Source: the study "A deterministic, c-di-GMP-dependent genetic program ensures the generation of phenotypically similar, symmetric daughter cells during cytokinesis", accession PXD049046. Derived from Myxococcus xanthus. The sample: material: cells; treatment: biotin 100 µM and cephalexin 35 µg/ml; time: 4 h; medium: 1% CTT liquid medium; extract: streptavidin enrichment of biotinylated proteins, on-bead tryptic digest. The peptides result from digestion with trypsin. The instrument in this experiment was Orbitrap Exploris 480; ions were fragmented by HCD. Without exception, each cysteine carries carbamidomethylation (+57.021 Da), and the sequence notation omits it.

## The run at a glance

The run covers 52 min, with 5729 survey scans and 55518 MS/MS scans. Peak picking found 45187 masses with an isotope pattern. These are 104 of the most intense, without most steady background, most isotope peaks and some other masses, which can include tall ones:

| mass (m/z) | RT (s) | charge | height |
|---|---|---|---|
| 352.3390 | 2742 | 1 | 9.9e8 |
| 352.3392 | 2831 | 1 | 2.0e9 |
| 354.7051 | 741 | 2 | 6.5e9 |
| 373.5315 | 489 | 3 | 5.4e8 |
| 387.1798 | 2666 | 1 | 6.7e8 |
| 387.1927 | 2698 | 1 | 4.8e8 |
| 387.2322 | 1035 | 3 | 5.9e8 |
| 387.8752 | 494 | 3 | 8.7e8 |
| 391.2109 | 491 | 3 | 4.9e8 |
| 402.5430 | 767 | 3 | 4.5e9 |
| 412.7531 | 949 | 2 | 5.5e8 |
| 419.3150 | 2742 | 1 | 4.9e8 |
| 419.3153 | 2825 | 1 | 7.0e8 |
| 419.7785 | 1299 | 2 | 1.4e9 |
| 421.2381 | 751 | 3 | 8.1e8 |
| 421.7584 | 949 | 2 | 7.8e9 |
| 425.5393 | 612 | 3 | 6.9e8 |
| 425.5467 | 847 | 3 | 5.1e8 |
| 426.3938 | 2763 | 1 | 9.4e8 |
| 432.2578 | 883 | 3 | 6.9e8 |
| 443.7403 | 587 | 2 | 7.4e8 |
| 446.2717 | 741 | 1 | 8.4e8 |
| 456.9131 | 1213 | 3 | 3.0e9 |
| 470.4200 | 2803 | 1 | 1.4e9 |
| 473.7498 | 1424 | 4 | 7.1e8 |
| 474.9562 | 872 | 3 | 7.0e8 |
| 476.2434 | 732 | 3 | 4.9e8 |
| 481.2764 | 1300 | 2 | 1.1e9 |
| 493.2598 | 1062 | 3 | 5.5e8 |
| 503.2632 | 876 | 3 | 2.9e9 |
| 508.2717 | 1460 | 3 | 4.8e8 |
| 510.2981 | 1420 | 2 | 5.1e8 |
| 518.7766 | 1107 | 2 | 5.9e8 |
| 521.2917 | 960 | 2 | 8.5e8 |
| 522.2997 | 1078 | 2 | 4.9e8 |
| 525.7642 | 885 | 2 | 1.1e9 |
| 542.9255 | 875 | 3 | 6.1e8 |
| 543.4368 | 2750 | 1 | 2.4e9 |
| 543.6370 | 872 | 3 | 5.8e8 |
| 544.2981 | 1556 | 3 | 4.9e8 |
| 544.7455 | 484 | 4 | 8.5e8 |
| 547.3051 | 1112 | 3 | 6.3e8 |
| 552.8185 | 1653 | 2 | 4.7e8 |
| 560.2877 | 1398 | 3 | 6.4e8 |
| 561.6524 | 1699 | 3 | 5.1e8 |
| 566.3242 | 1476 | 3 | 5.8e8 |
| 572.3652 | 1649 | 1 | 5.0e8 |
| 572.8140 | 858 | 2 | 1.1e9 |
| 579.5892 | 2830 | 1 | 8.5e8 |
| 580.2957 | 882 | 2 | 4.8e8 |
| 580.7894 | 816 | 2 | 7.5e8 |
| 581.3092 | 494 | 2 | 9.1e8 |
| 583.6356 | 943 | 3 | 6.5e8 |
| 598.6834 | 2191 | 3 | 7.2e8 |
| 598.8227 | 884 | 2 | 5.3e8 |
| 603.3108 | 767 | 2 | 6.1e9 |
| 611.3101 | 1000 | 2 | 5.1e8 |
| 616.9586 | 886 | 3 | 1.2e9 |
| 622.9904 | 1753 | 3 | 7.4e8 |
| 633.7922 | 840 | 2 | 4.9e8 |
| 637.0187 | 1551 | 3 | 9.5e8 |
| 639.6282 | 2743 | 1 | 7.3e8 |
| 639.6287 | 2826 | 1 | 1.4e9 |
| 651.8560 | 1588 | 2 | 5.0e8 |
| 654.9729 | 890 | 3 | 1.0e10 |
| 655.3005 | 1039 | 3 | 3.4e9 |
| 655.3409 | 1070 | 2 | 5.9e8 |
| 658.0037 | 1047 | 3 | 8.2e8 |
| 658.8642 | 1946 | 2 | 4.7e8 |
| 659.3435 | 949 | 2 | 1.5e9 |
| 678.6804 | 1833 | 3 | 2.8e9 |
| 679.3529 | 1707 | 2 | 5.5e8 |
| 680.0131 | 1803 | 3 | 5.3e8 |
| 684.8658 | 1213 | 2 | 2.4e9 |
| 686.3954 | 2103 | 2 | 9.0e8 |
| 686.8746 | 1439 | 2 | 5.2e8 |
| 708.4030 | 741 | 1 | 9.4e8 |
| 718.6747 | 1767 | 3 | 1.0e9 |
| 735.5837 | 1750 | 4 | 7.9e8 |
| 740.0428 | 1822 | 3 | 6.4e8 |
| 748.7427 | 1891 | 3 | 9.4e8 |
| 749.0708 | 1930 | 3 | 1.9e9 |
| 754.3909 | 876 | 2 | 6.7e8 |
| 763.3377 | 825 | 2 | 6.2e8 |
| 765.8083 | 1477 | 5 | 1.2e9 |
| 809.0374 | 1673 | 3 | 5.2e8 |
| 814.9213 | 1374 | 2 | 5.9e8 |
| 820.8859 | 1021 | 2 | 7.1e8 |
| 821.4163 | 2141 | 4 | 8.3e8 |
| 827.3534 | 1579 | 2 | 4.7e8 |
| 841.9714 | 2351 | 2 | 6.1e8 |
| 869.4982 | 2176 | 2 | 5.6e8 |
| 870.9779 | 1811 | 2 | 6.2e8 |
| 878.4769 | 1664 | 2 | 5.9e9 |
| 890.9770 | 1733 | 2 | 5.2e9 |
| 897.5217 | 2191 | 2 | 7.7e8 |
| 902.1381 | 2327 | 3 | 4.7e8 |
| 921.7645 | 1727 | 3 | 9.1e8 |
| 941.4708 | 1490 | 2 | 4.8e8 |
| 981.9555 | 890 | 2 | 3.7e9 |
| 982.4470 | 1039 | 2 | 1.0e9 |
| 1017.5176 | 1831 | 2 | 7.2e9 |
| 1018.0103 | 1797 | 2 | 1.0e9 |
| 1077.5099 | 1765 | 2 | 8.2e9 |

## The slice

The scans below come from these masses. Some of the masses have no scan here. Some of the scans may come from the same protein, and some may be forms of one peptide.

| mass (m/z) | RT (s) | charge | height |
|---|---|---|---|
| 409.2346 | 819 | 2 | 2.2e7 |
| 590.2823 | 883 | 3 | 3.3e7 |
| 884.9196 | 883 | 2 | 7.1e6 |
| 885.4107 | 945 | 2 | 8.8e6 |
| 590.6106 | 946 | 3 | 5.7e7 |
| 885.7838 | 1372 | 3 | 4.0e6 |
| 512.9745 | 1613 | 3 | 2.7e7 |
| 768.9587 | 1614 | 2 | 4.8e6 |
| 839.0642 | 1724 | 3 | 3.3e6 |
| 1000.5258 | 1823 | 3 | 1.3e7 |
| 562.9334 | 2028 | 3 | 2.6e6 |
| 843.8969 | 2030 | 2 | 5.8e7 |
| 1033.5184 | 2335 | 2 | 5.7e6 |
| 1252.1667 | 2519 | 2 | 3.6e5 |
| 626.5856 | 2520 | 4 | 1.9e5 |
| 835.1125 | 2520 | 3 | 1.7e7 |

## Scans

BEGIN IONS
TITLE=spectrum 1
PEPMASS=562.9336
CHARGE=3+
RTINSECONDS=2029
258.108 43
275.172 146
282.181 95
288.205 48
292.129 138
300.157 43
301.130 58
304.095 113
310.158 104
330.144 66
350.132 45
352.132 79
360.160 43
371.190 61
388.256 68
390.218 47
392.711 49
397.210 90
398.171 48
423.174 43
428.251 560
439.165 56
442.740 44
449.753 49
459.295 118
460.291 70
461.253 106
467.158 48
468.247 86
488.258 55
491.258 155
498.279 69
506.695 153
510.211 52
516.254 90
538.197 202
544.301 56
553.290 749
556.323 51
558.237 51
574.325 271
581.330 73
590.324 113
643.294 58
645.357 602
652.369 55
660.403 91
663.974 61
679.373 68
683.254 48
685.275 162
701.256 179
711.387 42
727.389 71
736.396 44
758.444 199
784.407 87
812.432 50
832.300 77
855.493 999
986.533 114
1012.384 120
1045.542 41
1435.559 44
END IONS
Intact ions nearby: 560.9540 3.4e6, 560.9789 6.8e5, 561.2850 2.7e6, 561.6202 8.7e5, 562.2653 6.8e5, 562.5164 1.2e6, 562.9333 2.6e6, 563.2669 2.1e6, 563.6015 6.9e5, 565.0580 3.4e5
Labelled peaks: 258.108 internal-ADA, 275.172 y(3), 282.181 internal-PIA, 292.129 internal-GYA, 300.157 internal-IAD, 304.095 b(3), 352.132 internal-MGY, 371.190 internal-IADA, 388.256 y(4), 397.210 internal-PIAD, 398.171 internal-YAY, 428.251 y(9)++, 439.165 a(4), 459.295 y(5), 467.158 b(4), 468.247 internal-PIADA, 538.197 b(5), 574.325 y(6), 581.330 internal-PIADAL, 645.357 y(7), 683.254 b(6)-H2O, 701.256 b(6), 758.444 y(8), 832.300 b(7), 855.493 y(9), 986.533 y(10)
Putative IDs:
1. DMGYAYMPIADALAGK: high

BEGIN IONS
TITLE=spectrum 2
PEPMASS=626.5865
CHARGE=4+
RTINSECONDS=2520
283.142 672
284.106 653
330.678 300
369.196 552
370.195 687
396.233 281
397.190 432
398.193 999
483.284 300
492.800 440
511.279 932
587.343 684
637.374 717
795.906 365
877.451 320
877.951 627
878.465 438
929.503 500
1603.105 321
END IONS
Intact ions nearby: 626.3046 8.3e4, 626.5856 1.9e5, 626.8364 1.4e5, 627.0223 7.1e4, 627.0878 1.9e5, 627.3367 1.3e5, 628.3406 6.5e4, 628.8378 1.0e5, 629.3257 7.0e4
Labelled peaks: 283.142 internal-QPG, 396.233 b(4), 587.343 y(5), 637.374 b(6), 795.906 y(14)++, 877.451 y(15)++, 877.951 y(15)++ isotope, 929.503 y(9)
Putative IDs:
1. IQPGQIIYTYFHLAGVDPELTK: low

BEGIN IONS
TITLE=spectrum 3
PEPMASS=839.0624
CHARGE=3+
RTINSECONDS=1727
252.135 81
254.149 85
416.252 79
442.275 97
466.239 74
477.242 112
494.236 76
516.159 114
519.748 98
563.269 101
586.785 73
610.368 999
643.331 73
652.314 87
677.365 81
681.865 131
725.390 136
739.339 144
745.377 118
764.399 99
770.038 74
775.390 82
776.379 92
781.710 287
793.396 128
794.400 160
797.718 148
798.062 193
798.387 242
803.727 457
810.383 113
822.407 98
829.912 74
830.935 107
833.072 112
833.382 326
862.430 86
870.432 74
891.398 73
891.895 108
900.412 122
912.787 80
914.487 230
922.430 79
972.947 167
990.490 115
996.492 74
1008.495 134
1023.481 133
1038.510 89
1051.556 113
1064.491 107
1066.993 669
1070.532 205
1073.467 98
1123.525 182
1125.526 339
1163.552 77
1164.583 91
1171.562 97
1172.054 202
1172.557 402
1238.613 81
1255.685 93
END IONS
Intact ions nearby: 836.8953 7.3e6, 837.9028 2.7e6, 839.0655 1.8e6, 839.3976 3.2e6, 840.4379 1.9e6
Labelled peaks: 252.135 b(3)-H2O, 477.242 y(4), 739.339 y(6), 781.710 y(20)+++, 810.383 y(7), 833.072 parent-H2O+++, 833.382 parent-NH3+++, 922.430 y(15)++, 972.947 y(16)++, 996.492 y(9), 1023.481 y(17)++, 1066.993 y(18)++, 1123.525 y(19)++, 1163.552 y(20)-NH3++, 1172.054 y(20)++, 1172.557 y(20)++ isotope
Putative IDs:
1. ATPISTTENDRFWSVAFDSTNR: fairly high

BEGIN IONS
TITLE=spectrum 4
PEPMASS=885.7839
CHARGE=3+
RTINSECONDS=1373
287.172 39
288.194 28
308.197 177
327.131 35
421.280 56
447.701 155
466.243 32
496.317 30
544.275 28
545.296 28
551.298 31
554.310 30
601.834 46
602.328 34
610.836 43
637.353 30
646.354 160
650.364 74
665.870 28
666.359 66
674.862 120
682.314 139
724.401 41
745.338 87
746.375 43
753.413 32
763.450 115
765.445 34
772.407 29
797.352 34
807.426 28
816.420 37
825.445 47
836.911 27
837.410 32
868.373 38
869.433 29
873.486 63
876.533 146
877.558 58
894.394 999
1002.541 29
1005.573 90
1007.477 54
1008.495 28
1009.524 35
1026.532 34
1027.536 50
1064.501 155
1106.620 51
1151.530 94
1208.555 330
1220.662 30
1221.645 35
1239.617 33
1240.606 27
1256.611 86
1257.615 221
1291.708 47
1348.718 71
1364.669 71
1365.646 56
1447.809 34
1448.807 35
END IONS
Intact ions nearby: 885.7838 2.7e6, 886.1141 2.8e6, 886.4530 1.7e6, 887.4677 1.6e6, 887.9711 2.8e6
Labelled peaks: 447.701 y(7)++, 466.243 y(3), 551.298 b(6), 601.834 b(12)-H2O++, 602.328 b(12)-NH3++, 610.836 b(12)++, 637.353 b(13)-H2O++, 646.354 b(13)++, 650.364 b(7), 665.870 b(14)-H2O++, 666.359 b(14)-NH3++, 674.862 b(14)++, 682.314 y(5), 724.401 b(15)++, 763.450 b(8), 797.352 y(6), 816.420 b(18)-NH3++, 876.533 b(9), 894.394 y(7), 1005.573 b(10), 1007.477 y(8), 1064.501 y(9), 1106.620 b(11), 1151.530 y(10), 1208.555 y(11), 1220.662 b(12), 1291.708 b(13), 1348.718 b(14), 1447.809 b(15), 1448.807 b(15) isotope
Putative IDs:
1. IAAGHTVLIETNAGVGSGIPDSEYQR: high

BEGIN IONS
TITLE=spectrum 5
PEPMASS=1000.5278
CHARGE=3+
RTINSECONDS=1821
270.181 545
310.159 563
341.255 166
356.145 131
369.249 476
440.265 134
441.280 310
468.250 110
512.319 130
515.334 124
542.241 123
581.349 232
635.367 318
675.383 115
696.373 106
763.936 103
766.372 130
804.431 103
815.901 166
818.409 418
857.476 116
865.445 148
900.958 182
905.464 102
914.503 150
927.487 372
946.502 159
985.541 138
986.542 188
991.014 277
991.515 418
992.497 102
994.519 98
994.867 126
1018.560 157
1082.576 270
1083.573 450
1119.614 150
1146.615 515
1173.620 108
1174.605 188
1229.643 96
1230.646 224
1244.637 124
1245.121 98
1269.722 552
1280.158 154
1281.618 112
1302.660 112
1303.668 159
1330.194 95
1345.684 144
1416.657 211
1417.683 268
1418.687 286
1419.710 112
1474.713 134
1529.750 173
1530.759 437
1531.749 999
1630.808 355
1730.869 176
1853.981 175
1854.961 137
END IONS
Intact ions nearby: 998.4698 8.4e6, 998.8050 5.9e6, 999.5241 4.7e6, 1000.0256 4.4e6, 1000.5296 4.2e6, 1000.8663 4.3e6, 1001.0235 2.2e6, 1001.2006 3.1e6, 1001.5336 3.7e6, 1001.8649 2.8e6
Labelled peaks: 441.280 b(5), 512.319 b(6), 635.367 y(12)++, 675.383 b(7), 763.936 y(15)++, 804.431 b(8), 818.409 y(8), 905.464 b(9), 927.487 y(18)++, 946.502 y(9), 991.515 y(19)++, 994.519 parent-H2O+++, 994.867 parent-NH3+++, 1018.560 b(10), 1082.576 b(21)-H2O++, 1146.615 b(11), 1244.637 y(23)++, 1269.722 y(12), 1280.158 y(24)++, 1530.759 b(15), 1730.869 b(17), 1853.981 y(18)
Putative IDs:
1. KAAAVAYETLQPDDGSLPLLKPMSEVAGK: fairly high

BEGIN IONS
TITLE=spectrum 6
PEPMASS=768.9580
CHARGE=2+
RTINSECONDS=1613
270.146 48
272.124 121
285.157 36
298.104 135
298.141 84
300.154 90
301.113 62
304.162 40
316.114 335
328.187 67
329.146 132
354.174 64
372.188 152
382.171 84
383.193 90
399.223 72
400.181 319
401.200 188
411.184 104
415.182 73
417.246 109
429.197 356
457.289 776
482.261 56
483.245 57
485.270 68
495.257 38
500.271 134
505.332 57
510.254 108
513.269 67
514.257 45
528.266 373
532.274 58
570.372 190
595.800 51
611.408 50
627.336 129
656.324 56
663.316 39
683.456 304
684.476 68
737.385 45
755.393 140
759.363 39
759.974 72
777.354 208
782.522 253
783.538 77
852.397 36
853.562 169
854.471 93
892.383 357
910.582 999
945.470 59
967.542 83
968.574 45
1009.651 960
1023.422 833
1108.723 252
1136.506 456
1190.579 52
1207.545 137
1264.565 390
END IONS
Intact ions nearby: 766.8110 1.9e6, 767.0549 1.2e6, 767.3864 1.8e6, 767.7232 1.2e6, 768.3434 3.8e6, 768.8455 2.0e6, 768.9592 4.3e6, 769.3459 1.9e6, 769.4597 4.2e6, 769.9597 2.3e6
Labelled peaks: 298.104 b(3)-H2O, 300.154 internal-ADL, 316.114 b(3), 328.187 internal-DLV, 399.223 internal-ADLV, 401.200 a(4), 411.184 b(4)-H2O, 429.197 b(4), 457.289 y(4), 500.271 a(5), 505.332 y(10)++, 510.254 b(5)-H2O, 528.266 b(5), 570.372 y(5), 611.408 y(12)++, 627.336 b(6), 683.456 y(6), 737.385 b(8)-H2O, 755.393 b(8), 782.522 y(7), 853.562 y(8), 910.582 y(9), 967.542 b(10), 1009.651 y(10), 1108.723 y(11)
Putative IDs:
1. EADLVVGAVLIPGRK: high
Likely interfering peptide: DGVGAIMDNMDLER [z=2] - 272.124 b(3), 304.162 y(2), 329.146 b(4), 400.181 b(5), 417.246 y(3), 513.269 b(6), 532.274 y(4), 663.316 y(5), 777.354 y(6), 892.383 y(7), 1023.422 y(8), 1136.506 y(9), 1207.545 y(10), 1264.565 y(11)

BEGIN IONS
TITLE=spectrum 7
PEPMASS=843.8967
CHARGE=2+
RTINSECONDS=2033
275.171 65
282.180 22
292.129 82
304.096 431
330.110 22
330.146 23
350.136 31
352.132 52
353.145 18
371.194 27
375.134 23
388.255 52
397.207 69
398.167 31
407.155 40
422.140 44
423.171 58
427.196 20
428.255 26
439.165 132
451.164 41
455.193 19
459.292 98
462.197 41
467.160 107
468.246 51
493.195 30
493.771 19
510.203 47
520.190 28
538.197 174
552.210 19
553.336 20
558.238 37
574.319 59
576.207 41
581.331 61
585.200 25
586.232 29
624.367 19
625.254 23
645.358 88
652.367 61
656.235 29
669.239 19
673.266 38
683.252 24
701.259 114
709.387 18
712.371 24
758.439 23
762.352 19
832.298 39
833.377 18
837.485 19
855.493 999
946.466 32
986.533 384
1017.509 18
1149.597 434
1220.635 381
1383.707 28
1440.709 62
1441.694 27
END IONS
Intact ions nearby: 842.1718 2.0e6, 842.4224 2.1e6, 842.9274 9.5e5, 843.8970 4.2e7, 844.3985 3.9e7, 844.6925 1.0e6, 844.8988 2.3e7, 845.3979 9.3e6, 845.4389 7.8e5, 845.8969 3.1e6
The same neutral mass as scan 1, in a different charge state and at about the same time. Shared peaks include scan 1's y(4), y(5), y(6), y(7), y(8), y(9), y(9)++ and y(10).
Labelled peaks: 275.171 y(3), 282.180 internal-PIA, 292.129 internal-GYA, 304.096 b(3), 352.132 internal-MGY, 371.194 internal-IADA, 388.255 y(4), 397.207 internal-PIAD, 423.171 internal-MGYA, 428.255 y(9)++, 439.165 a(4), 455.193 internal-GYAY, 459.292 y(5), 467.160 b(4), 468.246 internal-PIADA, 493.771 y(10)++, 510.203 a(5), 520.190 b(5)-H2O, 538.197 b(5), 574.319 y(6), 581.331 internal-PIADAL, 645.358 y(7), 673.266 a(6), 683.252 b(6)-H2O, 701.259 b(6), 758.439 y(8), 832.298 b(7), 837.485 y(9)-H2O, 855.493 y(9), 986.533 y(10), 1149.597 y(11), 1220.635 y(12), 1383.707 y(13), 1440.709 y(14)
Putative IDs:
1. DMGYAYMPIADALAGK: high

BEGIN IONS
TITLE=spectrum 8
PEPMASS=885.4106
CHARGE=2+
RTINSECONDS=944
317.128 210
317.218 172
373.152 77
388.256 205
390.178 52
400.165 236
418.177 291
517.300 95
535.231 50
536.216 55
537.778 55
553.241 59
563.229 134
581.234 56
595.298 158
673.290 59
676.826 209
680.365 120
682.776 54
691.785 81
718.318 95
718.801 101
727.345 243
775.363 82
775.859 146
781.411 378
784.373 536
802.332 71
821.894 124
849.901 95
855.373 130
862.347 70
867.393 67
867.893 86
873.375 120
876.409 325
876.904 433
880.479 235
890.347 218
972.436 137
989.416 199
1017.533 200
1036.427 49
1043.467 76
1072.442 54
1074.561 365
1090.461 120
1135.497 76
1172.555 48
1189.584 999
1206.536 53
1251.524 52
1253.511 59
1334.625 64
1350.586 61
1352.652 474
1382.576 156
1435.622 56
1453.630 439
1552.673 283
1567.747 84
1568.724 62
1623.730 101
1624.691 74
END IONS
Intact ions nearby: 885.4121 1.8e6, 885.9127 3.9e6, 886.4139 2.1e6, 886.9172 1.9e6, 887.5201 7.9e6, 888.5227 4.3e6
Labelled peaks: 317.128 b(3), 317.218 y(3), 388.256 y(4), 390.178 a(4), 400.165 b(4)-H2O, 418.177 b(4), 517.300 y(5), 537.778 y(10)++, 553.241 a(5), 563.229 b(5)-H2O, 581.234 b(5), 595.298 y(11)++, 676.826 y(12)++, 680.365 y(6), 682.776 b(12)-H2O++, 691.785 b(12)++, 718.801 b(13)-NH3++, 727.345 y(13)++, 775.363 y(14)-H2O++, 775.859 y(14)-NH3++, 781.411 y(7), 784.373 y(14)++, 849.901 y(15)++, 862.347 a(8), 876.409 parent-H2O++, 876.904 parent-NH3++, 880.479 y(8), 890.347 b(8), 989.416 b(9), 1017.533 y(9), 1072.442 b(10)-H2O, 1074.561 y(10), 1090.461 b(10), 1172.555 y(11)-NH3, 1189.584 y(11), 1253.511 b(11), 1334.625 y(12)-H2O, 1352.652 y(12), 1382.576 b(12), 1552.673 b(14), 1567.747 y(14), 1623.730 b(15)
Putative IDs:
1. AMNTYN(deam)GHVTYEAVAK: high

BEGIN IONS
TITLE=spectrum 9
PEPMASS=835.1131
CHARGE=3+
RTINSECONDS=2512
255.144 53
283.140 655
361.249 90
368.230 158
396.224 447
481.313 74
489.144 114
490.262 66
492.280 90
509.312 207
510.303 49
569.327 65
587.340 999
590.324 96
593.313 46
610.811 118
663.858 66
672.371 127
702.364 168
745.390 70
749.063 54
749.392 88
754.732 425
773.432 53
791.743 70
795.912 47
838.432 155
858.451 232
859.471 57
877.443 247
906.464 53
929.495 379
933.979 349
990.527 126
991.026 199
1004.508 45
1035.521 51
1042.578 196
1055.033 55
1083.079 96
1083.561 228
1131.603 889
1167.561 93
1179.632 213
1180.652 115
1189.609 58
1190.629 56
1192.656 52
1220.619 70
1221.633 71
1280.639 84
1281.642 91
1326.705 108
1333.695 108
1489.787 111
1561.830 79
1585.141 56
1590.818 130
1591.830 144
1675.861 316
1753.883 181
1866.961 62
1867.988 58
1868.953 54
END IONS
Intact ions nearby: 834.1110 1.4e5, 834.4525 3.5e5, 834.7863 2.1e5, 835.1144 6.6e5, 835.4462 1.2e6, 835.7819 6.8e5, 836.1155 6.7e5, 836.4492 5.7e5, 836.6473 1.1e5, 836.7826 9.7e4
Labelled peaks: 283.140 internal-QPG, 361.249 y(3), 368.230 a(4), 396.224 b(4), 509.312 internal-PGQII, 569.327 y(5)-H2O, 587.340 y(5), 590.324 y(11)++, 663.858 y(12)++, 672.371 internal-PGQIIY, 702.364 y(6), 745.390 y(13)++, 754.732 y(20)+++, 795.912 y(14)++, 858.451 y(8), 877.443 y(15)++, 929.495 y(9), 933.979 y(16)++, 990.527 y(17)++, 991.026 y(17)++ isotope, 1042.578 y(10), 1083.079 y(19)++, 1131.603 y(20)++, 1179.632 y(11), 1326.705 y(12), 1590.818 y(14), 1591.830 y(14) isotope, 1753.883 y(15), 1866.961 y(16)
Putative IDs:
1. IQPGQIIYTYFHLAGVDPELTK: high

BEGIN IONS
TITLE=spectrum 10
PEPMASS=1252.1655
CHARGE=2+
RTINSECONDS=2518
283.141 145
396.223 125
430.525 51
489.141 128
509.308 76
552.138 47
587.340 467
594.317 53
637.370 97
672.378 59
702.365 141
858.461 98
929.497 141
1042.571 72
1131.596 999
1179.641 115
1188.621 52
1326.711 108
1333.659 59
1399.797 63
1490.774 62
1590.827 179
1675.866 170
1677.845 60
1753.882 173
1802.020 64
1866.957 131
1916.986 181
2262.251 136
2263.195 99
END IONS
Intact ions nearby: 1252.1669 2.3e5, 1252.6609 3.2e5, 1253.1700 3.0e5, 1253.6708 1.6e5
The same neutral mass as scan 9, in a different charge state and at about the same time. Shared peaks include scan 9's y(9), y(10), y(11), y(12), y(14), y(15), y(16) and y(20)++.
Labelled peaks: 283.141 internal-QPG, 396.223 b(4), 509.308 internal-PGQII, 587.340 y(5), 637.370 b(6), 702.365 y(6), 858.461 y(8), 929.497 y(9), 1042.571 y(10), 1131.596 y(20)++, 1179.641 y(11), 1326.711 y(12), 1590.827 y(14), 1753.882 y(15), 1866.957 y(16), 1916.986 b(17)
Putative IDs:
1. IQPGQIIYTYFHLAGVDPELTK: high

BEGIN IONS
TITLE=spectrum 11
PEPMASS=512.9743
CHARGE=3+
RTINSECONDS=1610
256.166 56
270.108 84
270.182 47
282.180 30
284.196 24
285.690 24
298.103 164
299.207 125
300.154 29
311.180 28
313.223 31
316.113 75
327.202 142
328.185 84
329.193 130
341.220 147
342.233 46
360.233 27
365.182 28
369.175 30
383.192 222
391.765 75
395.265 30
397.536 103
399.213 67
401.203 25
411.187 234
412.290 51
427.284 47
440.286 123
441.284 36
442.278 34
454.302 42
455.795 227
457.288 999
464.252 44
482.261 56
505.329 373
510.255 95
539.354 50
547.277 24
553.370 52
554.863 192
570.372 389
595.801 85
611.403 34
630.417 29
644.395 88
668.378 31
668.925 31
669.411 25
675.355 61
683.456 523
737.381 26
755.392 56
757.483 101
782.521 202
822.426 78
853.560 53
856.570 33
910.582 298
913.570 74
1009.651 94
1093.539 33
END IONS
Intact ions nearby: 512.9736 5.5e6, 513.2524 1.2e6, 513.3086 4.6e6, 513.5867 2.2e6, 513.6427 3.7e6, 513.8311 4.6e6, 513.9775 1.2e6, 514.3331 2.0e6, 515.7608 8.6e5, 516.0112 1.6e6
The same neutral mass as scan 6, at another charge and at about the same time. Shared peaks include scan 6's y(5), y(6), y(7), y(8), y(9), y(10), y(10)++ and y(12)++.
Labelled peaks: 256.166 internal-VVG, 284.196 internal-AVL, 285.690 y(5)++, 298.103 b(3)-H2O, 300.154 internal-ADL, 311.180 internal-PGR, 316.113 b(3), 327.202 internal-VVGA, 328.185 internal-DLV, 341.220 internal-GAVL, 342.233 y(6)++, 360.233 y(3), 391.765 y(7)++, 411.187 b(4)-H2O, 427.284 y(8)++, 455.795 y(9)++, 457.288 y(4), 505.329 y(10)++, 510.255 b(5)-H2O, 554.863 y(11)++, 570.372 y(5), 611.403 y(12)++, 668.925 y(13)++, 683.456 y(6), 737.381 b(8)-H2O, 755.392 b(8), 782.521 y(7), 853.560 y(8), 910.582 y(9), 1009.651 y(10)
Putative IDs:
1. EADLVVGAVLIPGRK: high
Likely interfering peptide: EAFPGDVFYLHSR [z=3] - 399.213 y(3), 675.355 y(5), 822.426 y(6), 1093.539 y(9)

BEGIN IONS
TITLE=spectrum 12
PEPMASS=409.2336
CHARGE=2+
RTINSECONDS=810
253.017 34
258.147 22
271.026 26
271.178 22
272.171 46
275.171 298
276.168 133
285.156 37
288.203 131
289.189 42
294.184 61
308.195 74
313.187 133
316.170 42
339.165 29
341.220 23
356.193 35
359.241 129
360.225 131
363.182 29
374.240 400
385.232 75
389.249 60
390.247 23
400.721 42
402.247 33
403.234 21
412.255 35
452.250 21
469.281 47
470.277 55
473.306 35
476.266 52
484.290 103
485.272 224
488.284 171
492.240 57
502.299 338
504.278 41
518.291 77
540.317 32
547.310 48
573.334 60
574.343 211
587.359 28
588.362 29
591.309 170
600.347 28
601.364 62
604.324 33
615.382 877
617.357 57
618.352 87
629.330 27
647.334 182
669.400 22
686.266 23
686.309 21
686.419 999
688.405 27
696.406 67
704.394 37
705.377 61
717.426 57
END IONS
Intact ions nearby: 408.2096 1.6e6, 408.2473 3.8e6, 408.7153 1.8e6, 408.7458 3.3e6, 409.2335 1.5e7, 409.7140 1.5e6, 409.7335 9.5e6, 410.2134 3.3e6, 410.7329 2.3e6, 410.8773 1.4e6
Labelled peaks: 258.147 y(3)-NH3, 275.171 y(3), 285.156 internal-QVG, 308.195 y(6)++, 313.187 internal-AIQ, 316.170 b(3), 341.220 internal-IQV, 356.193 internal-QVGA, 374.240 y(4), 400.721 parent-NH3++, 412.255 internal-AIQV, 485.272 y(5)-NH3, 502.299 y(5), 615.382 y(6), 669.400 y(7)-NH3, 686.419 y(7)
Putative IDs:
1. MAIQVGAK: high

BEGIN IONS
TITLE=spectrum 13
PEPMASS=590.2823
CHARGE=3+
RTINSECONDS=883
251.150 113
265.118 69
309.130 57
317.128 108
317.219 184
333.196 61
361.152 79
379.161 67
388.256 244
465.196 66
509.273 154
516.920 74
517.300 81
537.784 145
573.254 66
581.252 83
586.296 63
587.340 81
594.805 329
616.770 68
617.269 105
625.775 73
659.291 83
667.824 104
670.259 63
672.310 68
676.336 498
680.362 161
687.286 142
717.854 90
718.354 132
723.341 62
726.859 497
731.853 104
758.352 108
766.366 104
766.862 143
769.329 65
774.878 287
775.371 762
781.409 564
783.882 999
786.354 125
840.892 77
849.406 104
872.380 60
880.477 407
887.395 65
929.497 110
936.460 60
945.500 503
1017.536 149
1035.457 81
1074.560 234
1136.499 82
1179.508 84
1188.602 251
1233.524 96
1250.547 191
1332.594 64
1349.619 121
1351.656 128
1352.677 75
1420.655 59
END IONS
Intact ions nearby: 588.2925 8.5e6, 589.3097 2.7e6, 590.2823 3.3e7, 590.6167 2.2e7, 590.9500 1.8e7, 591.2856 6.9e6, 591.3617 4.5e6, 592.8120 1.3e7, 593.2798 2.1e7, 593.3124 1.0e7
Against scan 8, this peptide measures about 0.98 Da lighter. The peaks in common include scan 8's y(4), y(5), y(6), y(7), y(8), y(9), y(10) and y(10)++. Shifted by that mass, divided by the ion's charge: scan 8's y(11) to 1188.602, y(11)++ to 594.805, y(12) to 1351.656, y(12)++ to 676.336, y(13)++ to 726.859.
Labelled peaks: 265.118 internal-TY, 309.130 internal-NGH, 317.128 b(3), 317.219 y(3), 361.152 internal-NTY-H2O, 379.161 internal-NTY, 388.256 y(4), 465.196 internal-TYEA, 509.273 y(9)++, 517.300 y(5), 537.784 y(10)++, 586.296 y(11)-NH3++, 594.805 y(11)++, 667.824 y(12)-NH3++, 676.336 y(12)++, 680.362 y(6), 717.854 y(13)-H2O++, 718.354 y(13)-H2O++ isotope, 726.859 y(13)++, 774.878 y(14)-H2O++, 775.371 y(14)-NH3++, 781.409 y(7), 783.882 y(14)++, 840.892 y(15)-NH3++, 849.406 y(15)++, 880.477 y(8), 1017.536 y(9), 1074.560 y(10), 1188.602 y(11), 1351.656 y(12)
Putative IDs:
1. AMNTYNGHVTYEAVAK: high

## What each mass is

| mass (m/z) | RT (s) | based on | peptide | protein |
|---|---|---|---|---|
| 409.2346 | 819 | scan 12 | MAIQVGAK | aldA |
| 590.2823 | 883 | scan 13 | AMNTYNGHVTYEAVAK | aldA |
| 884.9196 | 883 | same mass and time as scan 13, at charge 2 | AMNTYNGHVTYEAVAK | aldA |
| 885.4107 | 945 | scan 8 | AMNTYN(deam)GHVTYEAVAK | aldA |
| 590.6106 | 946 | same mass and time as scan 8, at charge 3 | AMNTYN(deam)GHVTYEAVAK | aldA |
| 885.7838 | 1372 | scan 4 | IAAGHTVLIETNAGVGSGIPDSEYQR | aldA |
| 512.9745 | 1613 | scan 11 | EADLVVGAVLIPGRK | aldA |
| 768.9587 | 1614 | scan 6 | EADLVVGAVLIPGRK | aldA |
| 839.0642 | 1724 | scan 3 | ATPISTTENDRFWSVAFDSTNR | Conserved domain protein (Q1D2E4) |
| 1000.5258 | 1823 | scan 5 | KAAAVAYETLQPDDGSLPLLKPMSEVAGK | aldA |
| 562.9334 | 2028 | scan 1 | DMGYAYMPIADALAGK | aldA |
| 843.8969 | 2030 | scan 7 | DMGYAYMPIADALAGK | aldA |
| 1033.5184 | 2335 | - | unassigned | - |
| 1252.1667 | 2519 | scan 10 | IQPGQIIYTYFHLAGVDPELTK | aldA |
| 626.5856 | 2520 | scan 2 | IQPGQIIYTYFHLAGVDPELTK (uncertain) | aldA, if the peptide is right |
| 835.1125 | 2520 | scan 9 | IQPGQIIYTYFHLAGVDPELTK | aldA |

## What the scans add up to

- Scans 1, 4, 5, 6, 7, 8, 9, 10, 11, 12 and 13: 7 peptides of Alanine dehydrogenase (aldA, O68519). These scans cover residues 27-52, 85-106, 112-148, 232-246 and 343-374 of its 374 residues. Scan 2 may belong here too.